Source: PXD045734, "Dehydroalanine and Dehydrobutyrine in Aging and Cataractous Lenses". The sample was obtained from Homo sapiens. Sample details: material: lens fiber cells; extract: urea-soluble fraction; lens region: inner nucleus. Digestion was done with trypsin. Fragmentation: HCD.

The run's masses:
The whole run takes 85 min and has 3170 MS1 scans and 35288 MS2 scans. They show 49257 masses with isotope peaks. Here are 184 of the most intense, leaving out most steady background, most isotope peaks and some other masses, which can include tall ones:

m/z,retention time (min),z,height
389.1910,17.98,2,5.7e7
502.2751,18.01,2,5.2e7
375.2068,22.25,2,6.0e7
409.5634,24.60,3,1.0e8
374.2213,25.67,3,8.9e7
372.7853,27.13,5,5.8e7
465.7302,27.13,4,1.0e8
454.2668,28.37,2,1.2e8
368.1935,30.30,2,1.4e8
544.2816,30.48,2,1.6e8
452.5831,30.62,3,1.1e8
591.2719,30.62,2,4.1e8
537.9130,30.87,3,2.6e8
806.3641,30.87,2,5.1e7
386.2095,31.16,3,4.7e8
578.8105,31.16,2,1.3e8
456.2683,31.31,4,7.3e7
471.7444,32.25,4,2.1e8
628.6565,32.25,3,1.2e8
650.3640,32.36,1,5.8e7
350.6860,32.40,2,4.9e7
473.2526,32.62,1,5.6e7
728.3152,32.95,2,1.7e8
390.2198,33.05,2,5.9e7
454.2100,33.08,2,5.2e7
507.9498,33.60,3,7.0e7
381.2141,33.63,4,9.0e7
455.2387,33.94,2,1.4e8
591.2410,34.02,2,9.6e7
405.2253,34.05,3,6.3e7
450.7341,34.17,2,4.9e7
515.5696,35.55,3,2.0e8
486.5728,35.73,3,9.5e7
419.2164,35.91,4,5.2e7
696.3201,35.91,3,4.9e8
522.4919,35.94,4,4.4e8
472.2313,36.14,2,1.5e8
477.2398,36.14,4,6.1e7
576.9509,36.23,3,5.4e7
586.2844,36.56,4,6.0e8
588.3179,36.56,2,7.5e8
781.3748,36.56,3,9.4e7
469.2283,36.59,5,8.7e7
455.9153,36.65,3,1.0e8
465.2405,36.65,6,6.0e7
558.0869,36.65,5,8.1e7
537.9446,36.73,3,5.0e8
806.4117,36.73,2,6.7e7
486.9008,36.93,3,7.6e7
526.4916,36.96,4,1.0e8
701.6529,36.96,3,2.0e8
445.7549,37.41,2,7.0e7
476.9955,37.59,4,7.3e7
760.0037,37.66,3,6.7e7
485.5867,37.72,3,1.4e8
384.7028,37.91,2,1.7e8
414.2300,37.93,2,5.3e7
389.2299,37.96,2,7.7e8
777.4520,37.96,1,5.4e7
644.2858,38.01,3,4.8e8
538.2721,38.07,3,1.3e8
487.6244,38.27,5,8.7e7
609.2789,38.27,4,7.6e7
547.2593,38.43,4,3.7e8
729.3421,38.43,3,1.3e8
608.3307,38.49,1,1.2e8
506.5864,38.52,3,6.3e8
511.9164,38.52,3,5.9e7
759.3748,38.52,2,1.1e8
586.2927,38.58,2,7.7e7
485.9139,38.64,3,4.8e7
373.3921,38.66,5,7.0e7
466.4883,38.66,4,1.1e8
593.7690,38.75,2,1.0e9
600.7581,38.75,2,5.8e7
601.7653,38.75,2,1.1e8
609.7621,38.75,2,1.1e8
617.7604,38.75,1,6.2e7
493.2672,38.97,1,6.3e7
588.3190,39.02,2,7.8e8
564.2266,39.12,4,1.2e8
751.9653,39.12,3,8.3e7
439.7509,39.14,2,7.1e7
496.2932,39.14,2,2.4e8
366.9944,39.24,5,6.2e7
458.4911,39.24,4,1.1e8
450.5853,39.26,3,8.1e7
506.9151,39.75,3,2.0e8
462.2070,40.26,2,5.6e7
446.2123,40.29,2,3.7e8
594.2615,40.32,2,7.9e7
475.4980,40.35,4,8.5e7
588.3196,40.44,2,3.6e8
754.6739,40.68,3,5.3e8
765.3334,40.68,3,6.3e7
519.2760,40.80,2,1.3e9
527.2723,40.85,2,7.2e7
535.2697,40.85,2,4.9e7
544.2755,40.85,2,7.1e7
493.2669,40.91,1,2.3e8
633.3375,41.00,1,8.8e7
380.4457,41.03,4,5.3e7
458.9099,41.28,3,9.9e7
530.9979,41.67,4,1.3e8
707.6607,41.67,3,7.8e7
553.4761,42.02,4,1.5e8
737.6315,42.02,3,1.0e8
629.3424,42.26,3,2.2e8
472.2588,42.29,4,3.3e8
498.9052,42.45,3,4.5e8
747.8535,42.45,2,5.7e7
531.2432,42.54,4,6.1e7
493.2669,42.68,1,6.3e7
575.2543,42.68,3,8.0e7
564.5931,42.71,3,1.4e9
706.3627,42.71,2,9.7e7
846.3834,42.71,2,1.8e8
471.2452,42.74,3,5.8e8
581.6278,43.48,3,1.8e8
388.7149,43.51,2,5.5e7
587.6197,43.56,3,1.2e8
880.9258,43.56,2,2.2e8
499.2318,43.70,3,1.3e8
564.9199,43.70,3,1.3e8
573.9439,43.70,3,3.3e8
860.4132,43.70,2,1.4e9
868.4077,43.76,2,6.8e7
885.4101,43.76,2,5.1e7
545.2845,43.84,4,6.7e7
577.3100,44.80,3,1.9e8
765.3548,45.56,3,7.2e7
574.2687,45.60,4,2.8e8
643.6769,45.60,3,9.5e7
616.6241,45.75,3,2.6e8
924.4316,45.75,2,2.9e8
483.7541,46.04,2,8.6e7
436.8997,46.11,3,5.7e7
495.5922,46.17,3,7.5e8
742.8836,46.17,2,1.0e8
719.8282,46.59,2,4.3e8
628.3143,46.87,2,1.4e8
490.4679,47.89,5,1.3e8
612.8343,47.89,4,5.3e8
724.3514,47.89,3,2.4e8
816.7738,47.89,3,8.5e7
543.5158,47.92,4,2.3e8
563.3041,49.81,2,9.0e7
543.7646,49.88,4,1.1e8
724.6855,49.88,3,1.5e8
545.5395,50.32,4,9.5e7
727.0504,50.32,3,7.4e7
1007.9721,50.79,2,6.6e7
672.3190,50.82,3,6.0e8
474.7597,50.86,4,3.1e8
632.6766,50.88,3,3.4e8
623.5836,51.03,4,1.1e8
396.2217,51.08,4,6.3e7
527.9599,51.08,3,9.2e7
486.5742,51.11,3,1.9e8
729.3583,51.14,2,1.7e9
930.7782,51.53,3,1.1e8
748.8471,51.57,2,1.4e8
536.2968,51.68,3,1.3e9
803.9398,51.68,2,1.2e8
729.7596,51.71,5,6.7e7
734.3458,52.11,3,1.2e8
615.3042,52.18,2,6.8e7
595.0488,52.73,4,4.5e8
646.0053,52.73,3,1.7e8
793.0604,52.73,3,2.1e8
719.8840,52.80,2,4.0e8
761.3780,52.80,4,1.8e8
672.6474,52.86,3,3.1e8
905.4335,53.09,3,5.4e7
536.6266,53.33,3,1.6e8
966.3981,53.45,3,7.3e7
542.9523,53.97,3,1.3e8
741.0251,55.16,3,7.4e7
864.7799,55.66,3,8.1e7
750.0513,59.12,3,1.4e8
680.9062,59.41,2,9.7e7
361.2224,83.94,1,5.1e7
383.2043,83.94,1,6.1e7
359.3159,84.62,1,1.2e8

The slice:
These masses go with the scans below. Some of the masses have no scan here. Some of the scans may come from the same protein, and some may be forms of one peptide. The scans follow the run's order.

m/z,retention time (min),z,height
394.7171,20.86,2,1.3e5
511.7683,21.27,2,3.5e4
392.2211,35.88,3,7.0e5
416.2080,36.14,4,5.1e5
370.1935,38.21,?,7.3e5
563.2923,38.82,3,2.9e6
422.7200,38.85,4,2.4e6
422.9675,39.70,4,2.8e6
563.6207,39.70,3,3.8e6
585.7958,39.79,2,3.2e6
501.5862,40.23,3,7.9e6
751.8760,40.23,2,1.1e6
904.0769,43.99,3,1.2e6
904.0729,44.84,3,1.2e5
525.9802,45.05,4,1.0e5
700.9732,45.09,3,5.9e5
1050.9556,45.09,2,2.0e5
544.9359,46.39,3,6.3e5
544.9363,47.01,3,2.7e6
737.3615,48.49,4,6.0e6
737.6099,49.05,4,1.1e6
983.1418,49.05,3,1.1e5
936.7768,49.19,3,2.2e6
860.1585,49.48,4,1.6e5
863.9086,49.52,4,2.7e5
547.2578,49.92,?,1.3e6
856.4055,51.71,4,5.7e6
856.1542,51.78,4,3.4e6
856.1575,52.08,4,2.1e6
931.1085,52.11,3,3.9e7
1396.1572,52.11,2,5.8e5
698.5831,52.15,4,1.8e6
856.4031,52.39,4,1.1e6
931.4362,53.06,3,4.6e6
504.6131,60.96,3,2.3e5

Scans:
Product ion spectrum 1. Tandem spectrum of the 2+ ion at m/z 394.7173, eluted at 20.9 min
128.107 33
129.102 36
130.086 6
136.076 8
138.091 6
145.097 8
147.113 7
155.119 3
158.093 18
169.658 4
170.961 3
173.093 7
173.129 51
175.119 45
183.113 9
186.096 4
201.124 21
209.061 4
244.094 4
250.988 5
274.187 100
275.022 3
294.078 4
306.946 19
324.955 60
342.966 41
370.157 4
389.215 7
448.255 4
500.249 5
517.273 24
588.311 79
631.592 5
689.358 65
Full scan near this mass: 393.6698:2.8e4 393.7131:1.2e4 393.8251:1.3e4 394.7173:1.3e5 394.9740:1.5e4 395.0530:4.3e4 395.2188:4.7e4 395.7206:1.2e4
Explained peaks: y1 +R (175.119), y2 +V (274.187), y3 +D (389.215), y4 +Q (517.273), y5 +A (588.311), y6 +T (689.358), b2 +VT (201.124), y1-17 (158.093), y4-17 (500.249), b2-18 (183.113), a2 (173.129), internal TA-28 (145.097), internal TA (173.093), internal QD (244.094)
First choice: VTAQDVR
Estimated confidence: 99%
From: Moesin (MSN, P26038)

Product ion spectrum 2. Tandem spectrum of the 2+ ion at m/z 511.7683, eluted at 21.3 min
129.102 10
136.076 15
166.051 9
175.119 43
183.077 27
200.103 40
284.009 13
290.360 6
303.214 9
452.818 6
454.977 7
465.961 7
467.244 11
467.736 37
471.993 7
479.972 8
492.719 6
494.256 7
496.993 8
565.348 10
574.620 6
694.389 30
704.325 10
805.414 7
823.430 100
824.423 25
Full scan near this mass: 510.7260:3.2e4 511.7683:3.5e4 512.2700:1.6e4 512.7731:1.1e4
Explained peaks: y1 +R (175.119), y2 +K (303.214), y4 +YV (565.348), y5 +E (694.389), y6 +E (823.430), b2 +AQ (200.103), y6-18 (805.414), y7-18(2+) (467.244), y7-17(2+) (467.736), b2-17 (183.077), imm. Y (136.076)
First choice: AQEEYVKR
Estimated confidence: 99%
From: Fructose-bisphosphate aldolase A (ALDOA, P04075)

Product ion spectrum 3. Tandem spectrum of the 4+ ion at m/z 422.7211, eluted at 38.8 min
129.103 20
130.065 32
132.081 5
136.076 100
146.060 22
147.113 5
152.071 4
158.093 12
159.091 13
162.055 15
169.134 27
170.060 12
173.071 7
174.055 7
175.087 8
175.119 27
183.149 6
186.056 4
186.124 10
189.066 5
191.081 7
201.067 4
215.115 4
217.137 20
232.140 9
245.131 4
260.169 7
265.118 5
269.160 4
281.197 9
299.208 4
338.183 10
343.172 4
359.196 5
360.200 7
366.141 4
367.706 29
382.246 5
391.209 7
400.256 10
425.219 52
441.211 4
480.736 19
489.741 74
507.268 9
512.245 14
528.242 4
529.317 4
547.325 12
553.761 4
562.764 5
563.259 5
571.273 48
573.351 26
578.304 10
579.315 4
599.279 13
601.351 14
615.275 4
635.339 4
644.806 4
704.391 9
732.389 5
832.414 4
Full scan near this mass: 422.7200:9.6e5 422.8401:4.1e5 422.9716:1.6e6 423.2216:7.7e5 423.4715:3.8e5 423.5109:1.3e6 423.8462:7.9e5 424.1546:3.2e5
Explained peaks: y1 +R (175.119), y2 +G (232.140), y3 +Q (360.200), y4 +F (507.268), y5 +A (578.304), y6(2+) +R (367.706), y7(2+) +D (425.219), y8(2+) +E (489.741), y9(2+) +Y (571.273), y10(2+) +F (644.806), b2 +GK (186.124), b3 +I (299.208), b4 +T (400.256), b5 +F (547.325), y1-17 (158.093), y2-17 (215.115), y3-17 (343.172), y6-17(2+) (359.196), y7-17 (832.414), y8-18(2+) (480.736), y9-17(2+) (562.764), b3-18 (281.197), b4-18 (382.246), b5-18 (529.317), imm. Y (136.076)
First choice: GKITFYEDRAFQGR
Estimated confidence: 99%
From: Gamma-crystallin C (CRYGC, P07315) (or a close relative)

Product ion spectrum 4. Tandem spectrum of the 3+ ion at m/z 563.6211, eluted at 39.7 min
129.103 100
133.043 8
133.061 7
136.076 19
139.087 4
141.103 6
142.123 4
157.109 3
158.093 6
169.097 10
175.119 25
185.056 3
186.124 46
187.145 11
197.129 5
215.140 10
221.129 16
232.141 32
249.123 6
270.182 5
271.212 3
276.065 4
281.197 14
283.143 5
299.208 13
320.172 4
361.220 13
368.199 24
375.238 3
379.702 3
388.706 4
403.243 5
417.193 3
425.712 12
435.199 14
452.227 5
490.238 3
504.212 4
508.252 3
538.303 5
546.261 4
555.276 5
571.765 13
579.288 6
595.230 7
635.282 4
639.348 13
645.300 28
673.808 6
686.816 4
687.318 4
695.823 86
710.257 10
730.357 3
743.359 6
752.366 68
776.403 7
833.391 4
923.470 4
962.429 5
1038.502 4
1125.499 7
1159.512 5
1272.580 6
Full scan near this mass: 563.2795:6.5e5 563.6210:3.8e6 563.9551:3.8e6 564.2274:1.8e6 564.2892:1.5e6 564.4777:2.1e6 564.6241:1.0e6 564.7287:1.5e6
Compared with scan 3, this peptide measures about 0.99 Da heavier. Recurring here: that scan's b2, b3, y1 and y2. Moved by the same mass, divided by the ion's charge: scan 3's y4 to 508.252, y5 to 579.288, y6(2+) to 368.199, y7(2+) to 425.712, y8(2+) to 490.238.
Explained peaks: y1 +R (175.119), y2 +G (232.141), y4 +FQ[+0.9840] (508.252), y5 +A (579.288), y6(2+) +R (368.199), y7(2+) +D (425.712), y8(2+) +E (490.238), y9(2+) +Y (571.765), y10(2+) +F (645.300), y11(2+) +T (695.823), y12(2+) +I (752.366), b2 +GK (186.124), b3 +I (299.208), y1-18 (157.109), y1-17 (158.093), y7-17 (833.391), y8-17 (962.429), y9-17 (1125.499), y11-18(2+) (686.816), y12-18(2+) (743.359), b2-17 (169.097), b3-18 (281.197), b3-18(2+) (141.103), a3 (271.212), internal IT-28 (187.145), internal IT-18 (197.129), internal IT (215.140), internal TF-28 (221.129), internal TF (249.123), imm. Y (136.076), y11-18(2+) iso1 (687.318)
First choice: GKITFYEDRAFQ[+0.9840]GR
Estimated confidence: 98%
From: Gamma-crystallin C (CRYGC, P07315) (or a close relative)

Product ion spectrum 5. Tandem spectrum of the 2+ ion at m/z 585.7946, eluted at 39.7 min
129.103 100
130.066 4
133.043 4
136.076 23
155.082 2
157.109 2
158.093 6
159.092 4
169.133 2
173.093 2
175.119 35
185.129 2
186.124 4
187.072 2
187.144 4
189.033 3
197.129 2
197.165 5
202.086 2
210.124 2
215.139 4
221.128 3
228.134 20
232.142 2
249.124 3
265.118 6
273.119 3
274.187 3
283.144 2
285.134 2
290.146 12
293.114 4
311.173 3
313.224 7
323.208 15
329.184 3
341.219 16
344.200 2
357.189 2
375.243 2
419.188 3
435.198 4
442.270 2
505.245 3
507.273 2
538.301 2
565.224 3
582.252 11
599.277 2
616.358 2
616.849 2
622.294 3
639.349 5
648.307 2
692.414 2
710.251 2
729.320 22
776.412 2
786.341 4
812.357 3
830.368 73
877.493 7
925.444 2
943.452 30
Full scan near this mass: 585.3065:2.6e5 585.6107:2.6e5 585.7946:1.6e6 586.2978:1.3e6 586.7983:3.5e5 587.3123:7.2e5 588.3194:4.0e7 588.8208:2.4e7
Explained peaks: y1 +R (175.119), y2 +D (290.146), y3 +E (419.188), y4 +Y (582.252), y5 +F (729.320), y6 +T (830.368), y7 +I (943.452), b2 +[+42.0106]-GK (228.134), b3 +I (341.219), b4 +T (442.270), y1-18 (157.109), y1-17 (158.093), y2-17 (273.119), y4-17 (565.224), y6-18 (812.357), y7-18 (925.444), b2-18 (210.124), b3-18 (323.208), a3 (313.224), internal IT-28 (187.144), internal IT-18 (197.129), internal IT (215.139), internal TF-28 (221.128), internal TF (249.124), internal YE-28 (265.118), internal YE (293.114), imm. Y (136.076)
First choice: [+42.0106]-GKITFYEDR
Estimated confidence: 98%
From: Gamma-crystallin C (CRYGC, P07315) (or a close relative)

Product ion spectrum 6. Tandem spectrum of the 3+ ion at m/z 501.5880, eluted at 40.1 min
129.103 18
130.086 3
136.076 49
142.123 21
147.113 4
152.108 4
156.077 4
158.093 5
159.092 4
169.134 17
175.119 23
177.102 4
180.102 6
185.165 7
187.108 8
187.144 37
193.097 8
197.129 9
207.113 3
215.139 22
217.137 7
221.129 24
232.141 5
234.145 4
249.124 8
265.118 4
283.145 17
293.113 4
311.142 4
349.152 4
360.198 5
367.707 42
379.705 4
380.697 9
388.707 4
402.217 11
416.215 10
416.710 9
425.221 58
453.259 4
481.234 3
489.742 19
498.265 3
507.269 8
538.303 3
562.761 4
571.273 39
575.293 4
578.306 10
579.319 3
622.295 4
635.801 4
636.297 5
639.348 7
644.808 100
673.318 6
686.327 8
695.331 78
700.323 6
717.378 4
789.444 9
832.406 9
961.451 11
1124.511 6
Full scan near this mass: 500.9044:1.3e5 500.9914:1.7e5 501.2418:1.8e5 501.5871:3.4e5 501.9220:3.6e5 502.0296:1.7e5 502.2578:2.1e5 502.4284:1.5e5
Against scan 3, the neutral mass is about 185.11 Da lighter. The peaks in common include scan 3's y3, y4, y5, y6(2+), y7(2+), y8(2+), y9(2+) and y10(2+). Moved by the same mass: scan 3's b4 to 215.139 (b2 here).
Explained peaks: y1 +R (175.119), y2 +G (232.141), y3 +Q (360.198), y4 +F (507.269), y5 +A (578.306), y6(2+) +R (367.707), y7(2+) +D (425.221), y8(2+) +E (489.742), y9(2+) +Y (571.273), y10(2+) +F (644.808), y11(2+) +T (695.331), b2 +IT (215.139), y1-17 (158.093), y6-17 (717.378), y7-17 (832.406), y7-18(2+) (416.215), y7-17(2+) (416.710), y8-17 (961.451), y8-17(2+) (481.234), y9-17 (1124.511), y9-17(2+) (562.761), y10-18(2+) (635.801), y11-18(2+) (686.327), b2-18 (197.129), a2 (187.144), internal TF-28 (221.129), internal TF (249.124), internal YE-28 (265.118), internal FY-28 (283.145), internal YE (293.113), internal FY (311.142), imm. Y (136.076), y10-18(2+) iso1 (636.297)
First choice: ITFYEDRAFQGR
Estimated confidence: 99%
From: Gamma-crystallin C (CRYGC, P07315) (or a close relative)

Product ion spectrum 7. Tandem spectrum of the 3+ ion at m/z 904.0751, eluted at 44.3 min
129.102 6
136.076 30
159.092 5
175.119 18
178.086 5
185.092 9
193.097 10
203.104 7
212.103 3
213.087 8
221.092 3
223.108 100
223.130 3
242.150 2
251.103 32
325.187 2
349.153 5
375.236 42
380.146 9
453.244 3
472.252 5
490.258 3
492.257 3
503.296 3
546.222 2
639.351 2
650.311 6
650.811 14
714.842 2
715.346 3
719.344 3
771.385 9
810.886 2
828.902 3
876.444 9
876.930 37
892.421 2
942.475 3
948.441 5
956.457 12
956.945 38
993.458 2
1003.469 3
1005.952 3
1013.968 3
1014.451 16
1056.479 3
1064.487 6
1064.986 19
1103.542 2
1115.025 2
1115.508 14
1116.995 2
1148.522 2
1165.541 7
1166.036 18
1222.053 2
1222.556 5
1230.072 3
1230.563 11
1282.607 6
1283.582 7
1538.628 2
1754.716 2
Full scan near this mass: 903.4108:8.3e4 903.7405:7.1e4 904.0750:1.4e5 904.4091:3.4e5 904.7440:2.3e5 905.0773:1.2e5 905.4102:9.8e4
Explained peaks: y1 +R (175.119), y3 +SI (375.236), y4 +N[+0.9840] (490.258), y10(2+) (650.811), y11(2+) +Q (714.842), y12(2+) +L (771.385), y14(2+) +PN (876.930), y15(2+) +C[+57.0215] (956.945), y16(2+) +D (1014.451), y17(2+) +T (1064.986), y18(2+) +T (1115.508), y19(2+) +T (1166.036), y20(2+) +E (1230.563), b2 +SY (251.103), b3 +E (380.146), y4-18 (472.252), y10-18 (1282.607), y10-17 (1283.582), y15-17(2+) (948.441), y16-17(2+) (1005.952), y17-17(2+) (1056.479), a2 (223.108), internal TT-18 (185.092), internal TT (203.104), internal PN (212.103), internal LQ (242.150), internal PNL (325.187), internal PNLQ (453.244), imm. Y (136.076), y11(2+) iso1 (715.346)
First choice: SYETTTDC[+57.0215]PNLQPYFSRC[+57.0215]N[+0.9840]SIR
Estimated confidence: 98%
From: Gamma-crystallin C (CRYGC, P07315)

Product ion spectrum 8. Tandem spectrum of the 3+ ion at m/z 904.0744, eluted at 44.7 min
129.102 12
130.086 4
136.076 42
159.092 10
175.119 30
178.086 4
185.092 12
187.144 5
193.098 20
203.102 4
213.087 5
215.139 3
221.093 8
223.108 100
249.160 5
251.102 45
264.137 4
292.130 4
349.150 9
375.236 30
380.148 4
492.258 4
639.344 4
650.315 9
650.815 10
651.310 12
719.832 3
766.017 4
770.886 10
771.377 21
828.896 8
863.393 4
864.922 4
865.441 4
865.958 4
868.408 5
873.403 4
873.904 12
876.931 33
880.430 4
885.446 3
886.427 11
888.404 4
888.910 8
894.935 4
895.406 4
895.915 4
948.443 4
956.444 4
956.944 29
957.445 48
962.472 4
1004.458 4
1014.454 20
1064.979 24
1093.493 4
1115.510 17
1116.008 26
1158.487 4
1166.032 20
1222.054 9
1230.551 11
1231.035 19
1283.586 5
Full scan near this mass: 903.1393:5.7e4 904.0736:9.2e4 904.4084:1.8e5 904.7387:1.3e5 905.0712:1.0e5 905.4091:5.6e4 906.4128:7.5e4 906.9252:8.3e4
Same precursor as scan 7 and at about the same time. Recurring here: scan 7's y12(2+), y14(2+), y15(2+), y16(2+), y17(2+), y18(2+), y19(2+) and y20(2+).
Explained peaks: y1 +R (175.119), y3 +SI (375.236), y10(2+) (650.815), y12(2+) +LQ (771.377), y14(2+) +PN (876.931), y15(2+) +C[+57.0215] (956.944), y16(2+) +D (1014.454), y17(2+) +T (1064.979), y18(2+) +T (1115.510), y19(2+) +T (1166.032), y20(2+) +E (1230.551), b2 +SY (251.102), b3 +E (380.148), y10-17 (1283.586), y14-17(2+) (868.408), y15-17(2+) (948.443), y20-17(2+) (1222.054), a2 (223.108), internal TT-18 (185.092), internal TT (203.102), imm. Y (136.076), y15(2+) iso1 (957.445), y18(2+) iso1 (1116.008)
First choice: SYETTTDC[+57.0215]PNLQPYFSRC[+57.0215]N[+0.9840]SIR
Estimated confidence: 90%
From: Gamma-crystallin C (CRYGC, P07315)

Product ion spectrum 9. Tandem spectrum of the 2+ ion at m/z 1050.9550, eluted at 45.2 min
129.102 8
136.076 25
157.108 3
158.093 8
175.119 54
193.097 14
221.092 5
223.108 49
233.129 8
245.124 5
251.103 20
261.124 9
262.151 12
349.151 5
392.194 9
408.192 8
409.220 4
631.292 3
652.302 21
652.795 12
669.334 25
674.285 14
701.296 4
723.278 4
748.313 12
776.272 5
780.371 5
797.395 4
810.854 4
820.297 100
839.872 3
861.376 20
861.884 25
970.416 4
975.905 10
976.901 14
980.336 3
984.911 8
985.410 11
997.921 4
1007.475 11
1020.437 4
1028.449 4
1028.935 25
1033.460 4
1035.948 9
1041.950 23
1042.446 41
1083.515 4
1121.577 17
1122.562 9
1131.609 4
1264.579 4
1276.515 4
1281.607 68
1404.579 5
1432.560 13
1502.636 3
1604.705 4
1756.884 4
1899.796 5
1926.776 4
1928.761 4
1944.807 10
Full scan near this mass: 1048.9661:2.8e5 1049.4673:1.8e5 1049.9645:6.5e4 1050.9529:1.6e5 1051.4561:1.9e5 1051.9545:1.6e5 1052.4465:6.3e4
Relative to scan 8, this peptide measures about 609.31 Da lighter. The peaks in common include scan 8's b2 and y1. Shifted by that mass, divided by the ion's charge: scan 8's y18(2+) to 810.854 (y13(2+) here), y19(2+) to 861.376 (y14(2+) here).
Explained peaks: y1 +R (175.119), y2 +S (262.151), y3 +F (409.220), y5 +PY (669.334), y6 +Q (797.395), y9 +PNL (1121.577), y10 +C[+57.0215] (1281.607), y13(2+) +TTD[+21.9819] (810.854), y14(2+) +T (861.376), b2 +SY (251.103), b7 (820.297), b8 +C[+57.0215] (980.336), b12 (1432.560), b16 (1926.776), y1-18 (157.108), y1-17 (158.093), y2-17 (245.124), y3-17 (392.194), y5-17 (652.302), y6-17 (780.371), y10-17 (1264.579), y11-17(2+) (701.296), y12-17 (1502.636), a2 (223.108), a12 (1404.579), parent-18(2+) (1041.950), parent-17(2+) (1042.446), internal PY-28 (233.129), internal PY (261.124), internal PYF (408.192), imm. Y (136.076), y14(2+) iso1 (861.884)
First choice: SYETTTDC[+57.0215]PNLQPYFSR with a sodium ion in place of a proton (+21.982 Da); the site is not settled
Estimated confidence: 90%
From: Gamma-crystallin C (CRYGC, P07315)

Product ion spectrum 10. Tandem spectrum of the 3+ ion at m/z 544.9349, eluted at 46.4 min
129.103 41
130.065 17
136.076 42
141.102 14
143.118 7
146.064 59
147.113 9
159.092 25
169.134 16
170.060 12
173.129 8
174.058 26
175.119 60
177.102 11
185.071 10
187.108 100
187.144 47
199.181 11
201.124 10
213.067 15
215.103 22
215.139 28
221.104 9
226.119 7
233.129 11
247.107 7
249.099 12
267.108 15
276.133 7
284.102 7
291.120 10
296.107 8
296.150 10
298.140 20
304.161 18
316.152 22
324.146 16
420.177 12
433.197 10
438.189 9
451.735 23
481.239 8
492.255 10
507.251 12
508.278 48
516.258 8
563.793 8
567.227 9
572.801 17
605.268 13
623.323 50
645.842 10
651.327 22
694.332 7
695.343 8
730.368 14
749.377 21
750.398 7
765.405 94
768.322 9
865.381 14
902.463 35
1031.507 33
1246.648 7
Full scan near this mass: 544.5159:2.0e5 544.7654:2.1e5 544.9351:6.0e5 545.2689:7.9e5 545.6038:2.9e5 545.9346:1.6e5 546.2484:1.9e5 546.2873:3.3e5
Explained peaks: none
First choice: no reliable match

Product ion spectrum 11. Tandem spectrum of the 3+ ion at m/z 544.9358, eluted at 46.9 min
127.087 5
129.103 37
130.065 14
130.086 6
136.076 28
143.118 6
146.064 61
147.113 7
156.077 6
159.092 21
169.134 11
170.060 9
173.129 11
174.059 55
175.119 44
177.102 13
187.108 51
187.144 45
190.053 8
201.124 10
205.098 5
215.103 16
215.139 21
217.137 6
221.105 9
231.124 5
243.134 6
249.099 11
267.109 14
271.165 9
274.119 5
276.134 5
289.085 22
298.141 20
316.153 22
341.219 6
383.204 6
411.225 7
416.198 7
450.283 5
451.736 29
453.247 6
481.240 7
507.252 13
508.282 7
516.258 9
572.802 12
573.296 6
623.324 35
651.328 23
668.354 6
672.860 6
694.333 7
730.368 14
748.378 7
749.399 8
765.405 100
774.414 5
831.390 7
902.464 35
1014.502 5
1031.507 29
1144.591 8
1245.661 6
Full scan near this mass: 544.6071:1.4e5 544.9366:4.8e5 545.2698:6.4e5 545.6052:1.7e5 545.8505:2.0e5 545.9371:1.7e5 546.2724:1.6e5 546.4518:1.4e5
Explained peaks: none
First choice: unknown

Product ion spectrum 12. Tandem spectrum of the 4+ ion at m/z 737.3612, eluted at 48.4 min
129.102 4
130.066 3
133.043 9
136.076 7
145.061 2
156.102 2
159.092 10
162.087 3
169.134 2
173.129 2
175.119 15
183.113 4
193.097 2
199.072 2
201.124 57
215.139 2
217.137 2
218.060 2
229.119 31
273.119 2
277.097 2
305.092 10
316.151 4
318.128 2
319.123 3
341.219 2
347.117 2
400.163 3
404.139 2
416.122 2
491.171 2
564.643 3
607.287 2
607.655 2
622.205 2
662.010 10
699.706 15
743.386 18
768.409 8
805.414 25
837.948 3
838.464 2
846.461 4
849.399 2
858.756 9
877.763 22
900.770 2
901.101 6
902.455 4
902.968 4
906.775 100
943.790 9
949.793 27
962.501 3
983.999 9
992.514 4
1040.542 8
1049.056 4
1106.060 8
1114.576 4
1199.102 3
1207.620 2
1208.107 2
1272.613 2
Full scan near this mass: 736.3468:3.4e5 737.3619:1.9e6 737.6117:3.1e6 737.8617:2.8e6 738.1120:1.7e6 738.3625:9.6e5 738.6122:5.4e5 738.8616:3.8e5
Explained peaks: y1 +R (175.119), y12(2+) (768.409), y13(2+) +R (846.461), y13(3+) (564.643), y14(3+) +E (607.655), y15(2+) +Y (992.514), y15(3+) (662.010), y16(2+) +L (1049.056), y16(3+) (699.706), y17(2+) +M (1114.576), y17(3+) (743.386), y18(2+) +W (1207.620), y18(3+) (805.414), y19(3+) +C[+57.0215] (858.756), y20(3+) +G (877.763), y21(3+) +S (906.775), y22(3+) +E (949.793), b2 +VE (229.119), b3 +S (316.151), y13-17(2+) (837.948), y15-17(2+) (983.999), y16-17(2+) (1040.542), y17-17(2+) (1106.060), y18-17(2+) (1199.102), a2 (201.124), internal SG (145.061), internal GC[+57.0215] (218.060), internal SGC[+57.0215] (305.092), internal WM (318.128), internal C[+57.0215]W-28 (319.123), internal C[+57.0215]W (347.117), internal GC[+57.0215]W (404.139), internal SGC[+57.0215]W (491.171), imm. C(cam) (133.043), imm. Y (136.076), imm. W (159.092)
First choice: VESGC[+57.0215]WMLYERPNYQGQQYLLRR
Estimated confidence: 99%
From: Gamma-crystallin C (CRYGC, P07315)

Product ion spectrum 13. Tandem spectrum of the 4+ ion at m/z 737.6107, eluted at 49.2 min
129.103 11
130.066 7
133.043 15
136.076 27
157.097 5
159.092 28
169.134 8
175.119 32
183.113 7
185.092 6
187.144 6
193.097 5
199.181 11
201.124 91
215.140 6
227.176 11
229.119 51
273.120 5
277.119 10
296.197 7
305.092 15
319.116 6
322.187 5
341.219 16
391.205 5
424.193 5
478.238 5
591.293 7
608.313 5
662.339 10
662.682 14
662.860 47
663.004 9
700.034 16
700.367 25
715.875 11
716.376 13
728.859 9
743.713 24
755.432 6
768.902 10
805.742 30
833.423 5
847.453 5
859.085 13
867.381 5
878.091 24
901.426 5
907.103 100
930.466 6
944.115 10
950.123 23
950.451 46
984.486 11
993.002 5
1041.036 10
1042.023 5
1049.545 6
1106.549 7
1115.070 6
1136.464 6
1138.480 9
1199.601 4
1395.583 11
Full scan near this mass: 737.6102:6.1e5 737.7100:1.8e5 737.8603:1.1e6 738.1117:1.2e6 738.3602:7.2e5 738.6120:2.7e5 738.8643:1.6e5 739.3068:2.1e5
Compared with scan 12, this peptide measures about 1.00 Da heavier. Shared peaks include scan 12's b2 and y1. Moved by the same mass, divided by the ion's charge: that scan's y12(2+) to 768.902, y15(2+) to 993.002, y15(3+) to 662.339, y16(2+) to 1049.545, y16(3+) to 700.034.
Explained peaks: y1 +R (175.119), y10(2+) (662.860), y12(2+) +PN[+0.9840] (768.902), y15(2+) +YER (993.002), y15(3+) (662.339), y16(2+) +L (1049.545), y16(3+) (700.034), y17(2+) +M (1115.070), y17(3+) (743.713), y18(3+) +W (805.742), y19(3+) +C[+57.0215] (859.085), y20(3+) +G (878.091), y21(3+) +S (907.103), y22(3+) +E (950.123), b2 +VE (229.119), y15-17(2+) (984.486), y16-17(2+) (1041.036), y17-17(2+) (1106.549), y18-17(2+) (1199.601), a2 (201.124), internal LL-28 (199.181), internal LL (227.176), internal SGC[+57.0215] (305.092), imm. C(cam) (133.043), imm. Y (136.076), imm. W (159.092), y16(3+) iso1 (700.367), y22(3+) iso1 (950.451)
First choice: VESGC[+57.0215]WMLYERPN[+0.9840]YQGQQYLLRR
Estimated confidence: 90%
From: Gamma-crystallin C (CRYGC, P07315)

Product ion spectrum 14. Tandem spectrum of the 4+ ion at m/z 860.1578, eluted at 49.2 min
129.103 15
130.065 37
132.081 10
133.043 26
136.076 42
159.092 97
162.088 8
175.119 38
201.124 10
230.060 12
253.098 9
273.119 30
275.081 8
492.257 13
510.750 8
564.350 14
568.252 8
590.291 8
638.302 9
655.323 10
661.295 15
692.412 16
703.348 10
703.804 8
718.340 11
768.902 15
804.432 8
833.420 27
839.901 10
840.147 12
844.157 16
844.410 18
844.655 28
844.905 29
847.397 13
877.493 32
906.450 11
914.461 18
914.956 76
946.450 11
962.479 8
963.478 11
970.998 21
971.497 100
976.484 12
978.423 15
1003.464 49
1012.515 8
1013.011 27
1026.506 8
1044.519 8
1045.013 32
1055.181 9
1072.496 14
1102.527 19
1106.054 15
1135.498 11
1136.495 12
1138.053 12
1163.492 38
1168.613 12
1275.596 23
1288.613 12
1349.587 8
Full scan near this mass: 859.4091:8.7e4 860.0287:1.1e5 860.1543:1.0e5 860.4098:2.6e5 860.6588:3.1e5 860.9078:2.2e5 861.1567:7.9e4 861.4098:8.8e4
Explained peaks: y1 +R (175.119), y4 +YLL (564.350), y5 +Q (692.412), y7 +GQ (877.493), y9 +YQ (1168.613), y12(2+) +RPN[+0.9840] (768.902), y13(2+) +E (833.420), y14(2+) +Y (914.956), y15(2+) +L (971.497), y16(2+) +M[+15.9949] (1045.013), y17(2+) +W (1138.053), y25(3+) (1055.181), b2 +C[+57.0215]N (275.081), b8 (946.450), b9 +G (1003.464), b10 +C[+57.0215] (1163.492), b11 +W (1349.587), b18(2+) (1135.498), y14-17(2+) (906.450), y15-18(2+) (962.479), y16-64(2+) (1013.011), y17-64(2+) (1106.054), a1 (133.043), parent-64(4+) (844.157), internal SI (201.124), imm. Y (136.076), imm. W (159.092), parent-64(4+) iso1 (844.410), parent-64(4+) iso2 (844.655), parent-64(4+) iso3 (844.905)
First choice: C[+57.0215]NSIRVESGC[+57.0215]WM[+15.9949]LYERPN[+0.9840]YQGQQYLLR
Estimated confidence: 95%
From: Gamma-crystallin C (CRYGC, P07315)

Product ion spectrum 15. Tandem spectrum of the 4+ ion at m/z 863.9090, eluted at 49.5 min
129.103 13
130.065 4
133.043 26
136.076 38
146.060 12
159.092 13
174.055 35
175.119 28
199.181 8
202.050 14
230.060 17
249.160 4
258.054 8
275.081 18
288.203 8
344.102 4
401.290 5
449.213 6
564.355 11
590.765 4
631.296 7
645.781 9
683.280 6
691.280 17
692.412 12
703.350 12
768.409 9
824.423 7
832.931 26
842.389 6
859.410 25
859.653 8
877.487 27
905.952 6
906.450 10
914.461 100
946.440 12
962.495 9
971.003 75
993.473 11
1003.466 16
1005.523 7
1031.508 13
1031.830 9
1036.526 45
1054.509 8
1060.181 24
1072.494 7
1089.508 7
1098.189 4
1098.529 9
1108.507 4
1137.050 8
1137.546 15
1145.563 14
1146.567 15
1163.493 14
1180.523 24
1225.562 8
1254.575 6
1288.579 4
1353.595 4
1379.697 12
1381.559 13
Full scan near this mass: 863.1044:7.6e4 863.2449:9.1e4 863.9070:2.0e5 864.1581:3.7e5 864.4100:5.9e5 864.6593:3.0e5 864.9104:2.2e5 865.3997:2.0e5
Compared with scan 14, the neutral mass is about 15.00 Da heavier. Recurring here: scan 14's b2, b8, b9, b10, y1, y4, y5 and y7. Moved by the same mass, divided by the ion's charge: scan 14's y17(2+) to 1145.563, y25(3+) to 1060.181.
Explained peaks: y1 +R (175.119), y2 +L (288.203), y3 +L (401.290), y4 +Y (564.355), y5 +Q (692.412), y7 +GQ (877.487), y11 (1379.697), y12(2+) +R (768.409), y13(2+) +E (832.931), y14(2+) +Y (914.461), y15(2+) +L (971.003), y16(2+) +M (1036.526), y17(2+) +W[+31.9898] (1145.563), y18(2+) +C[+57.0215] (1225.562), y23(3+) (993.473), y25(3+) +SI (1060.181), y26(3+) +N (1098.189), b2 +C[+57.0215]N (275.081), b5 +SIR (631.296), b7 +VE (859.410), b8 +S (946.440), b9 +G (1003.466), b10 +C[+57.0215] (1163.493), b11 +W[+31.9898] (1381.559), b11(2+) (691.280), b20(2+) (1288.579), y13-17(2+) (824.423), y14-17(2+) (905.952), y15-17(2+) (962.495), y17-17(2+) (1137.050), y21-17(2+) (1353.595), b2-17 (258.054), b3-18 (344.102), b7-17 (842.389), a1 (133.043), parent-17(4+) (859.653), internal YER (449.213), imm. Y (136.076), imm. W (159.092), y14-17(2+) iso1 (906.450), y26(3+) iso1 (1098.529), y17-17(2+) iso1 (1137.546)
First choice: C[+57.0215]NSIRVESGC[+57.0215]W[+31.9898]MLYERPNYQGQQYLLR
Estimated confidence: 90%
From: Gamma-crystallin C (CRYGC, P07315)

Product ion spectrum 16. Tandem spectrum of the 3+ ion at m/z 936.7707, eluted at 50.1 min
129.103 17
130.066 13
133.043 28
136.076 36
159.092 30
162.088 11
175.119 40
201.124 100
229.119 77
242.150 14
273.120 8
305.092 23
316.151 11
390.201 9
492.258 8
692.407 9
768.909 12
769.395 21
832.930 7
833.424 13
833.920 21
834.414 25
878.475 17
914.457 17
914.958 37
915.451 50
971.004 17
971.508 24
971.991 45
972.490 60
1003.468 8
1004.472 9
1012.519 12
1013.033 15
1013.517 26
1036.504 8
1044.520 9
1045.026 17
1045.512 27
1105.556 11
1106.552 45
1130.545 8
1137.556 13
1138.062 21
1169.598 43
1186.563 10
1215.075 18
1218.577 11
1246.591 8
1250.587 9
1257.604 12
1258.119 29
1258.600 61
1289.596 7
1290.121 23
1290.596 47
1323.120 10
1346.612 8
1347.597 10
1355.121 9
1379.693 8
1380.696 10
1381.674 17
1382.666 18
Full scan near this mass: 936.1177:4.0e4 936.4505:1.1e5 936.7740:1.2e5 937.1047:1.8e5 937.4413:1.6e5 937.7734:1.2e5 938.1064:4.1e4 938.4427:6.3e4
Against scan 13, the neutral mass is about 139.12 Da lighter. The peaks in common include that scan's b2 and y1. Moved by the same mass, divided by the ion's charge: that scan's y17(2+) to 1045.512 (y16(2+) here).
Explained peaks: y1 +R (175.119), y5 (692.407), y7 +GQ[+0.9840] (878.475), y9 +YQ (1169.598), y11 +PN[+0.9840] (1381.674), y12(2+) +R (769.395), y13(2+) +E (833.920), y14(2+) +Y (915.451), y15(2+) +L (971.991), y16(2+) +M[+15.9949] (1045.512), y18(2+) +C[+57.0215]W (1218.577), y20(2+) +SG (1290.596), y21(2+) +E (1355.121), b2 +VE (229.119), b3 +S (316.151), y16-18(2+) (1036.504), y18-64(2+) (1186.563), y20-64(2+) (1258.600), y21-64(2+) (1323.120), y21-17(2+) (1346.612), a2 (201.124), internal SGC[+57.0215] (305.092), imm. C(cam) (133.043), imm. Y (136.076), imm. W (159.092), y13(2+) iso1 (834.414), y15(2+) iso1 (972.490), y11 iso1 (1382.666)
First choice: VESGC[+57.0215]WM[+15.9949]LYERPN[+0.9840]YQGQ[+0.9840]QYLLR
Estimated confidence: 80%
Alternatives: VESGC[+57.0215]WM[+15.9949]LYERPN[+0.9840]YQGQQ[+0.9840]YLLR [10%]
Positional isomers that this scan does not fully resolve.
From: Gamma-crystallin C (CRYGC, P07315)

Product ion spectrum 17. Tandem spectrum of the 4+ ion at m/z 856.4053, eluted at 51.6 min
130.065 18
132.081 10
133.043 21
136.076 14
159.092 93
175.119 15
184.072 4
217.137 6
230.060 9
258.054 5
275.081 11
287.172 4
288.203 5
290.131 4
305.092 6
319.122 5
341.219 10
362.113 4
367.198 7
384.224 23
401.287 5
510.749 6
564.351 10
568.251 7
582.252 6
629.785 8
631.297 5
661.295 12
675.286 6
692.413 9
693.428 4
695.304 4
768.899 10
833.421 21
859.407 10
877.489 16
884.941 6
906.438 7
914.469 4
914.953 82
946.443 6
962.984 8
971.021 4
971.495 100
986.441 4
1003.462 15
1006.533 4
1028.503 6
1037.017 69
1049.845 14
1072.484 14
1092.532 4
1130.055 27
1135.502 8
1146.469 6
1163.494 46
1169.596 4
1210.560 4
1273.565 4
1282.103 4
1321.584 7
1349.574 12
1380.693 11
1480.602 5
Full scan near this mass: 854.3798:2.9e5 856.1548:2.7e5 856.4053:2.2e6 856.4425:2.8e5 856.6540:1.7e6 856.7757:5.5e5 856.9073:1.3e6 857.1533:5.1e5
Explained peaks: y1 +R (175.119), y2 +L (288.203), y3 +L (401.287), y4 +Y (564.351), y5 +Q (692.413), y7 +GQ (877.489), y8 +Q[+0.9840] (1006.533), y9 +Y (1169.596), y11 +PN (1380.693), y12(2+) +R (768.899), y13(2+) +E (833.421), y14(2+) +Y (914.953), y15(2+) +L (971.495), y16(2+) +M (1037.017), y17(2+) +W (1130.055), y20(2+) +SGC[+57.0215] (1282.103), y25(3+) (1049.845), b2 +C[+57.0215]N (275.081), b3 +S (362.113), b5 +IR (631.297), b7 +VE (859.407), b8 +S (946.443), b9 +G (1003.462), b10 +C[+57.0215] (1163.494), b10(2+) (582.252), b11 +W (1349.574), b11(2+) (675.286), b12 +M (1480.602), y14-17(2+) (906.438), y15-17(2+) (962.984), y16-17(2+) (1028.503), b2-17 (258.054), b9-17 (986.441), b10-17 (1146.469), a1 (133.043), a10 (1135.502), a11 (1321.584), internal SGC[+57.0215] (305.092), imm. Y (136.076), imm. W (159.092)
First choice: C[+57.0215]NSIRVESGC[+57.0215]WMLYERPNYQ[+0.9840]GQQYLLR with an M+1 precursor
Estimated confidence: 85%
Alternatives: C[+57.0215]NSIRVESGC[+57.0215]WMLYERPN[+0.9840]YQGQQYLLR with an M+1 precursor [5%]
From: Gamma-crystallin C (CRYGC, P07315)

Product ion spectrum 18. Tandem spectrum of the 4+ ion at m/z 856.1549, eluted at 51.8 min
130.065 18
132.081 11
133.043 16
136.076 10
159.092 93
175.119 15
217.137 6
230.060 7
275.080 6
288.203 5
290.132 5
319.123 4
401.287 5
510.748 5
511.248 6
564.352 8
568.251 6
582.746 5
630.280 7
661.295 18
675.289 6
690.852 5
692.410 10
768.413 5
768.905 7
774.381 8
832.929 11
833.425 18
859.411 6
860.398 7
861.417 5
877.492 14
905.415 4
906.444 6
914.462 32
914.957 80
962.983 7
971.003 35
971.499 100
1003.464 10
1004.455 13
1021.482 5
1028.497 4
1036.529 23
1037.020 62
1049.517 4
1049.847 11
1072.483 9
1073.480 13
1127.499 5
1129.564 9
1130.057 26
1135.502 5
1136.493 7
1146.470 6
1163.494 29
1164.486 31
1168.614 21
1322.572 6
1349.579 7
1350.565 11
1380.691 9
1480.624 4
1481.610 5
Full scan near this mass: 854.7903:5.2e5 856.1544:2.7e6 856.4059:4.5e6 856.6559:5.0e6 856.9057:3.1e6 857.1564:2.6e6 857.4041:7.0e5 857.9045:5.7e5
Relative to scan 14, this peptide measures about 16.01 Da lighter. Recurring here: that scan's y4, y5, y7, y9, y12(2+), y13(2+), y14(2+) and y15(2+). Shifted by that mass, divided by the ion's charge: that scan's b18(2+) to 1127.499, y16(2+) to 1037.020, y17(2+) to 1130.057, y25(3+) to 1049.847.
Explained peaks: y1 +R (175.119), y2 +L (288.203), y3 +L (401.287), y4 +Y (564.352), y5 +Q (692.410), y7 +GQ (877.492), y9 +YQ (1168.614), y11 +PN[+0.9840] (1380.691), y11(2+) (690.852), y12(2+) +R (768.905), y13(2+) +E (833.425), y14(2+) +Y (914.957), y15(2+) +L (971.499), y16(2+) +M (1037.020), y17(2+) +W (1130.057), y25(3+) (1049.847), b2 +C[+57.0215]N (275.080), b7 (859.411), b9 +SG (1003.464), b10 +C[+57.0215] (1163.494), b11 +W (1349.579), b11(2+) (675.289), b12 +M (1480.624), b18(2+) (1127.499), y14-17(2+) (906.444), y15-17(2+) (962.983), y16-17(2+) (1028.497), b10-17 (1146.470), a1 (133.043), a10 (1135.502), imm. Y (136.076), imm. W (159.092)
First choice: C[+57.0215]NSIRVESGC[+57.0215]WMLYERPN[+0.9840]YQGQQYLLR
Estimated confidence: 98%
From: Gamma-crystallin C (CRYGC, P07315)

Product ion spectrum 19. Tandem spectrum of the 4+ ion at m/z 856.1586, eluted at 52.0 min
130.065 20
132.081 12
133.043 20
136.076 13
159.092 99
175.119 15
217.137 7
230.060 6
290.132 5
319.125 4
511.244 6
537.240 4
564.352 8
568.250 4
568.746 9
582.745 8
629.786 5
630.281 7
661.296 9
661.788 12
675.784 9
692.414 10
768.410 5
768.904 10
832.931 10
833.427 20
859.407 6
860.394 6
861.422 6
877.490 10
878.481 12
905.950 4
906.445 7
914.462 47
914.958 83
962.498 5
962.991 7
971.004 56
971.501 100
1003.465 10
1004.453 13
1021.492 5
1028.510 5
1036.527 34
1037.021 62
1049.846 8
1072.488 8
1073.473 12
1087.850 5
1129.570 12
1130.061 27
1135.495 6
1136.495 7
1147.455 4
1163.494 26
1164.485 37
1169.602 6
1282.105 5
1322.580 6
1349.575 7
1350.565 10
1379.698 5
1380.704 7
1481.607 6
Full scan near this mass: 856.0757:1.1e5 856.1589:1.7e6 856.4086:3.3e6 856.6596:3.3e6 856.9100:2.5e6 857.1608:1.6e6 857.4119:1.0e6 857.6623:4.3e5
Same precursor as scan 18 and at about the same time. A modification may sit on another residue here, which would move the fragments between the two sites. The peaks in common include scan 18's y1, y4, y5 and y7.
Explained peaks: y1 +R (175.119), y4 +YLL (564.352), y5 +Q (692.414), y7 +GQ (877.490), y11 (1379.698), y12(2+) +R (768.410), y13(2+) +E (832.931), y14(2+) +Y (914.462), y15(2+) +L (971.004), y16(2+) +M (1036.527), y17(2+) +W (1129.570), y26(3+) (1087.850), b7 (860.394), b9 +SG (1004.453), b10 +C[+57.0215] (1164.485), b10(2+) (582.745), b11 +W (1350.565), b11(2+) (675.784), b12 +M (1481.607), y14-17(2+) (905.950), y15-17(2+) (962.498), b10-17 (1147.455), a1 (133.043), internal MLYE (537.240), imm. Y (136.076), imm. W (159.092), y14-17(2+) iso1 (906.445), y14(2+) iso1 (914.958), y15(2+) iso1 (971.501), y16(2+) iso1 (1037.021), y11 iso1 (1380.704)
First choice: C[+57.0215]N[+0.9840]SIRVESGC[+57.0215]WMLYERPNYQGQQYLLR
Estimated confidence: 55%
Alternatives: C[+57.0215]NSIRVESGC[+57.0215]WMLYERPNYQ[+0.9840]GQQYLLR [15%]; C[+57.0215]NSIRVESGC[+57.0215]WMLYERPNYQGQ[+0.9840]QYLLR [15%]
Positional isomers that this scan does not fully resolve.
From: Gamma-crystallin C (CRYGC, P07315)

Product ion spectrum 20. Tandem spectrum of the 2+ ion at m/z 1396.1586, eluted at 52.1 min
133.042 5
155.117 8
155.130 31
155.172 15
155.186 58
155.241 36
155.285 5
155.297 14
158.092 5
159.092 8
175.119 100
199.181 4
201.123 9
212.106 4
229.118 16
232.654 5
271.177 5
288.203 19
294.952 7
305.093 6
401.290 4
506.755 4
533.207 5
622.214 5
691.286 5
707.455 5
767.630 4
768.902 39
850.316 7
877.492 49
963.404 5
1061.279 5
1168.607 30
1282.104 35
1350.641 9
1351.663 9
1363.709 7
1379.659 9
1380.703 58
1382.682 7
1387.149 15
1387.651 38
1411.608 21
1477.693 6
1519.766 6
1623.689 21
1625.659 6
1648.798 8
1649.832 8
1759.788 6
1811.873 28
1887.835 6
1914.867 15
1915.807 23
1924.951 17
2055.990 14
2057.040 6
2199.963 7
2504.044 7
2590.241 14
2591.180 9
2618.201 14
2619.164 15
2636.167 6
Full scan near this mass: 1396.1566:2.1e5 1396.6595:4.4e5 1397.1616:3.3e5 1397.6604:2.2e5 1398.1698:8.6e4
Relative to scan 18, this peptide measures about 630.29 Da lighter. Shared peaks include scan 18's y1, y2, y3, y7, y9, y11 and y12(2+). Moved by the same mass: that scan's b7 to 229.118 (b2 here), b10 to 533.207 (b5 here).
Explained peaks: y1 +R (175.119), y2 +L (288.203), y3 +L (401.290), y7 (877.492), y9 +YQ (1168.607), y11 +PN[+0.9840] (1380.703), y12(2+) +R (768.902), y20(2+) (1282.104), b2 +VE (229.118), b5 +SGC[+57.0215] (533.207), b7 +WM (850.316), b8 +L (963.404), b11 +YER (1411.608), b13 +PN[+0.9840] (1623.689), y1-17 (158.092), y2-17 (271.177), y12-17 (1519.766), y13-17 (1648.798), y14-17 (1811.873), y15-17 (1924.951), y16-17 (2055.990), a2 (201.123), parent-18(2+) (1387.149), parent-17(2+) (1387.651), internal SGC[+57.0215] (305.093), imm. C(cam) (133.042), imm. W (159.092)
First choice: VESGC[+57.0215]WMLYERPN[+0.9840]YQGQQYLLR
Estimated confidence: 98%
From: Gamma-crystallin C (CRYGC, P07315)

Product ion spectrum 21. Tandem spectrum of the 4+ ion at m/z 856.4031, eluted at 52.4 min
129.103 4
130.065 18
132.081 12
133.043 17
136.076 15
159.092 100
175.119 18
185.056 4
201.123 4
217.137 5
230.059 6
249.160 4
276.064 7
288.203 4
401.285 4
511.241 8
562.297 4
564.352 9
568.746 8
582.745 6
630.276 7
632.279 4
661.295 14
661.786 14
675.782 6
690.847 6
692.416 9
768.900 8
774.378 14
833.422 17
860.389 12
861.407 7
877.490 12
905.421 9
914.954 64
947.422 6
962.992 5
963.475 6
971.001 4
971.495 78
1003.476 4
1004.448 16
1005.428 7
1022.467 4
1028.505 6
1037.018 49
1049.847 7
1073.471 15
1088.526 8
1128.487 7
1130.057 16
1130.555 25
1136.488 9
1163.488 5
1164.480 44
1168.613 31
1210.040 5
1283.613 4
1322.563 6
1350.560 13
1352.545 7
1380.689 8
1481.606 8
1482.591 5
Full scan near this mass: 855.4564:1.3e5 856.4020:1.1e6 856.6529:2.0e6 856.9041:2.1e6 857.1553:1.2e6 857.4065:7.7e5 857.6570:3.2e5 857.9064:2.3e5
Against scan 18, this peptide measures about 0.99 Da heavier. Shared peaks include that scan's y11(2+), y12(2+), y13(2+), y14(2+), y15(2+), y16(2+), y17(2+) and y25(3+). Shifted by that mass, divided by the ion's charge: that scan's b7 to 860.389, b9 to 1004.448, b10 to 1164.480, b11 to 1350.560, b11(2+) to 675.782.
Explained peaks: y1 +R (175.119), y2 +L (288.203), y3 +L (401.285), y4 +Y (564.352), y5 +Q (692.416), y7 +GQ (877.490), y9 +YQ (1168.613), y11 +PN[+0.9840] (1380.689), y11(2+) (690.847), y12(2+) +R (768.900), y13(2+) +E (833.422), y14(2+) +Y (914.954), y15(2+) +L (971.495), y16(2+) +M (1037.018), y17(2+) +W (1130.057), y25(3+) (1049.847), b2 +C[+57.0215]N[+0.9840] (276.064), b5 +SIR (632.279), b7 +VE (860.389), b8 +S (947.422), b9 +G (1004.448), b10 +C[+57.0215] (1164.480), b10(2+) (582.745), b11 +W (1350.560), b11(2+) (675.782), b12 +M (1481.606), y15-17(2+) (962.992), y16-17(2+) (1028.505), a1 (133.043), a10 (1136.488), a11 (1322.563), internal SI (201.123), internal LYER (562.297), imm. Y (136.076), imm. W (159.092), y17(2+) iso1 (1130.555)
First choice: C[+57.0215]N[+0.9840]SIRVESGC[+57.0215]WMLYERPN[+0.9840]YQGQQYLLR
Estimated confidence: 95%
From: Gamma-crystallin C (CRYGC, P07315)

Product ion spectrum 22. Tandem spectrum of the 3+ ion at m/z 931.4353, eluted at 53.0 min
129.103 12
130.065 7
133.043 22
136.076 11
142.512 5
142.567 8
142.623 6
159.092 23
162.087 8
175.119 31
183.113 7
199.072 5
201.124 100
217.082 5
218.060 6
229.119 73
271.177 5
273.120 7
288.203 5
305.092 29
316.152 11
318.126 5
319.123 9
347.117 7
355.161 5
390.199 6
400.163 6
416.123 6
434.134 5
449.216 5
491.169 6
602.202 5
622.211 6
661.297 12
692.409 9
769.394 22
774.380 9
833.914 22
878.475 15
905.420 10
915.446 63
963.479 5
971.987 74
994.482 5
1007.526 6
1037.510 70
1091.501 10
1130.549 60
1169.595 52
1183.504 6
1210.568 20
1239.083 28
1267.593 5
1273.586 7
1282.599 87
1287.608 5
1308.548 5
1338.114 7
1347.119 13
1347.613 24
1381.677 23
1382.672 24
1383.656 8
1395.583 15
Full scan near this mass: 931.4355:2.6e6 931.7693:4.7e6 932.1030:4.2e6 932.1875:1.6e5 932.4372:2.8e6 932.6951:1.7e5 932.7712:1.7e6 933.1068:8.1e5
Compared with scan 20, the neutral mass is about 0.98 Da heavier. Shared peaks include scan 20's b2, y1 and y2. Shifted by that mass, divided by the ion's charge: scan 20's y7 to 878.475, y9 to 1169.595, y11 to 1381.677, y12(2+) to 769.394, y20(2+) to 1282.599.
Explained peaks: y1 +R (175.119), y2 +L (288.203), y5 +QYL (692.409), y7 +GQ[+0.9840] (878.475), y9 +YQ (1169.595), y11 +PN[+0.9840] (1381.677), y12(2+) +R (769.394), y13(2+) +E (833.914), y14(2+) +Y (915.446), y15(2+) +L (971.987), y16(2+) +M (1037.510), y17(2+) +W (1130.549), y18(2+) +C[+57.0215] (1210.568), y19(2+) +G (1239.083), y20(2+) +S (1282.599), y21(2+) +E (1347.119), b2 +VE (229.119), b3 +S (316.152), y2-17 (271.177), y10-17 (1267.593), y15-17(2+) (963.479), y20-18(2+) (1273.586), y21-18(2+) (1338.114), b4-18 (355.161), a2 (201.124), internal ES-18 (199.072), internal ES (217.082), internal GC[+57.0215] (218.060), internal SGC[+57.0215] (305.092), internal WM (318.126), internal C[+57.0215]W-28 (319.123), internal C[+57.0215]W (347.117), internal ESGC[+57.0215] (434.134), internal YER (449.216), internal SGC[+57.0215]W (491.169), imm. C(cam) (133.043), imm. Y (136.076), imm. W (159.092), y21(2+) iso1 (1347.613), y11 iso1 (1382.672)
First choice: VESGC[+57.0215]WMLYERPN[+0.9840]YQGQ[+0.9840]QYLLR
Estimated confidence: 75%
Alternatives: VESGC[+57.0215]WMLYERPNYQ[+0.9840]GQ[+0.9840]QYLLR [15%]
Positional isomers that this scan does not fully resolve.
From: Gamma-crystallin C (CRYGC, P07315)

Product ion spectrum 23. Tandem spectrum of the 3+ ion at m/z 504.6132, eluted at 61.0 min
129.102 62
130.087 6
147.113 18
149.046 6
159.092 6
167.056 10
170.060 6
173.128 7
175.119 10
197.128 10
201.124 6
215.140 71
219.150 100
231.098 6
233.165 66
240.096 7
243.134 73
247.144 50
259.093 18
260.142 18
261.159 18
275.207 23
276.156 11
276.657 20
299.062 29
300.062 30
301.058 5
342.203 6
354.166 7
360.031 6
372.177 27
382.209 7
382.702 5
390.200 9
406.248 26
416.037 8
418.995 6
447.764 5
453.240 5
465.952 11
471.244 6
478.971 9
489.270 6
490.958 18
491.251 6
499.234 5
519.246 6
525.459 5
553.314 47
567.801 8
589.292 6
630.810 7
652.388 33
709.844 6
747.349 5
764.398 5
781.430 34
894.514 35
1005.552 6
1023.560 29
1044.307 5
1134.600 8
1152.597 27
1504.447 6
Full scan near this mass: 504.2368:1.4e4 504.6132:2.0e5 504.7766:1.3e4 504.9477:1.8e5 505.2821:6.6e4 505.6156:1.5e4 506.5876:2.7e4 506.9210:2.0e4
Explained peaks: y1 +K (147.113), y2 +K (275.207), y3 +M (406.248), y4 +F (553.314), y5 +V (652.388), y6 +E (781.430), y7 +L (894.514), y7(2+) (447.764), y8 +Q[+0.9840] (1023.560), y9 +Q[+0.9840] (1152.597), b2 +VF (247.144), b4 +LQ[+0.9840] (489.270), y1-18 (129.102), y1-17 (130.087), y6-17 (764.398), y6-18(2+) (382.209), y6-17(2+) (382.702), y8-18 (1005.552), y9-18 (1134.600), y9-18(2+) (567.801), a2 (219.150), internal LQ[+0.9840]-28 (215.140), internal Q[+0.9840]Q[+0.9840]-28 (231.098), internal FL-28 (233.165), internal LQ[+0.9840] (243.134), internal Q[+0.9840]Q[+0.9840] (259.093), internal MK (260.142), internal FL (261.159), internal LEV (342.203), internal LQ[+0.9840]Q[+0.9840] (372.177), internal FLQ[+0.9840] (390.200), internal Q[+0.9840]LEV (471.244), internal FLQ[+0.9840]Q[+0.9840] (519.246)
First choice: VFLQ[+0.9840]Q[+0.9840]LEVFMKK
Estimated confidence: 99%
From: Betaine--homocysteine S-methyltransferase 1 (BHMT, Q93088)

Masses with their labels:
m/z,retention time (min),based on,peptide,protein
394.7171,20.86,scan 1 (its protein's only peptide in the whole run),VTAQDVR,MSN (rests on one peptide)
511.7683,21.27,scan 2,AQEEYVKR,ALDOA
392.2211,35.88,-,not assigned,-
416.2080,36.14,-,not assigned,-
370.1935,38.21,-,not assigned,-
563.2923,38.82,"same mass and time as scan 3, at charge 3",GKITFYEDRAFQGR,CRYGC (or a close relative)
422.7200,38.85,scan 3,GKITFYEDRAFQGR,CRYGC (or a close relative)
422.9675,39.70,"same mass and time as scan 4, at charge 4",GKITFYEDRAFQ[+0.9840]GR,CRYGC (or a close relative)
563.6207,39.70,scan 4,GKITFYEDRAFQ[+0.9840]GR,CRYGC (or a close relative)
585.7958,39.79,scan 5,[+42.0106]-GKITFYEDR,CRYGC (or a close relative)
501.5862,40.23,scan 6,ITFYEDRAFQGR,CRYGC (or a close relative)
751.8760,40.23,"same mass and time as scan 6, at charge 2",ITFYEDRAFQGR,CRYGC (or a close relative)
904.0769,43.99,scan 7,SYETTTDC[+57.0215]PNLQPYFSRC[+57.0215]N[+0.9840]SIR,CRYGC
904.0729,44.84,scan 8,SYETTTDC[+57.0215]PNLQPYFSRC[+57.0215]N[+0.9840]SIR,CRYGC
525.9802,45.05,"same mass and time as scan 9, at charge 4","SYETTTDC[+57.0215]PNLQPYFSR, carrying a sodium ion in place of a proton (+21.982 Da) at an undetermined site",CRYGC
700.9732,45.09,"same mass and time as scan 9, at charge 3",SYETTTDC[+57.0215]PNLQPYFSR with a sodium ion in place of a proton (+21.982 Da); the site is not settled,CRYGC
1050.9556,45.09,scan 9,"SYETTTDC[+57.0215]PNLQPYFSR and a sodium ion in place of a proton (+21.982 Da), position not fixed by the fragments",CRYGC
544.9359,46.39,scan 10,not assigned,-
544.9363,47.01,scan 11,not assigned,-
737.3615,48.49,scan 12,VESGC[+57.0215]WMLYERPNYQGQQYLLRR,CRYGC
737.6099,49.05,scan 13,VESGC[+57.0215]WMLYERPN[+0.9840]YQGQQYLLRR,CRYGC
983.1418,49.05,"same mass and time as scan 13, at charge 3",VESGC[+57.0215]WMLYERPN[+0.9840]YQGQQYLLRR,CRYGC
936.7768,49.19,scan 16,VESGC[+57.0215]WM[+15.9949]LYERPN[+0.9840]YQGQ[+0.9840]QYLLR (site uncertain),CRYGC
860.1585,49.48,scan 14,C[+57.0215]NSIRVESGC[+57.0215]WM[+15.9949]LYERPN[+0.9840]YQGQQYLLR,CRYGC
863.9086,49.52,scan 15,C[+57.0215]NSIRVESGC[+57.0215]W[+31.9898]MLYERPNYQGQQYLLR,CRYGC
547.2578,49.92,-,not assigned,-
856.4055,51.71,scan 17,C[+57.0215]NSIRVESGC[+57.0215]WMLYERPNYQ[+0.9840]GQQYLLR with an M+1 precursor,CRYGC
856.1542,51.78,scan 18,C[+57.0215]NSIRVESGC[+57.0215]WMLYERPN[+0.9840]YQGQQYLLR,CRYGC
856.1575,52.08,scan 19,C[+57.0215]N[+0.9840]SIRVESGC[+57.0215]WMLYERPNYQGQQYLLR (site uncertain),CRYGC
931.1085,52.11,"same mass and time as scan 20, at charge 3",VESGC[+57.0215]WMLYERPN[+0.9840]YQGQQYLLR,CRYGC
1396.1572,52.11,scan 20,VESGC[+57.0215]WMLYERPN[+0.9840]YQGQQYLLR,CRYGC
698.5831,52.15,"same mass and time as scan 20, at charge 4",VESGC[+57.0215]WMLYERPN[+0.9840]YQGQQYLLR,CRYGC
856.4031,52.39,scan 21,C[+57.0215]N[+0.9840]SIRVESGC[+57.0215]WMLYERPN[+0.9840]YQGQQYLLR,CRYGC
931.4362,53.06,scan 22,VESGC[+57.0215]WMLYERPN[+0.9840]YQGQ[+0.9840]QYLLR (site uncertain),CRYGC
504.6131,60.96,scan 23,VFLQ[+0.9840]Q[+0.9840]LEVFMKK,BHMT

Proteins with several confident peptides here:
- Scans 3, 4, 5, 6, 7, 8, 9, 12, 13, 14, 15, 16, 17, 18, 19, 20, 21 and 22: 8 peptides of Gamma-crystallin C (CRYGC, P07315). These scans cover residues 2-60 of its 174 residues. 3 of the peptides could also come from a close relative.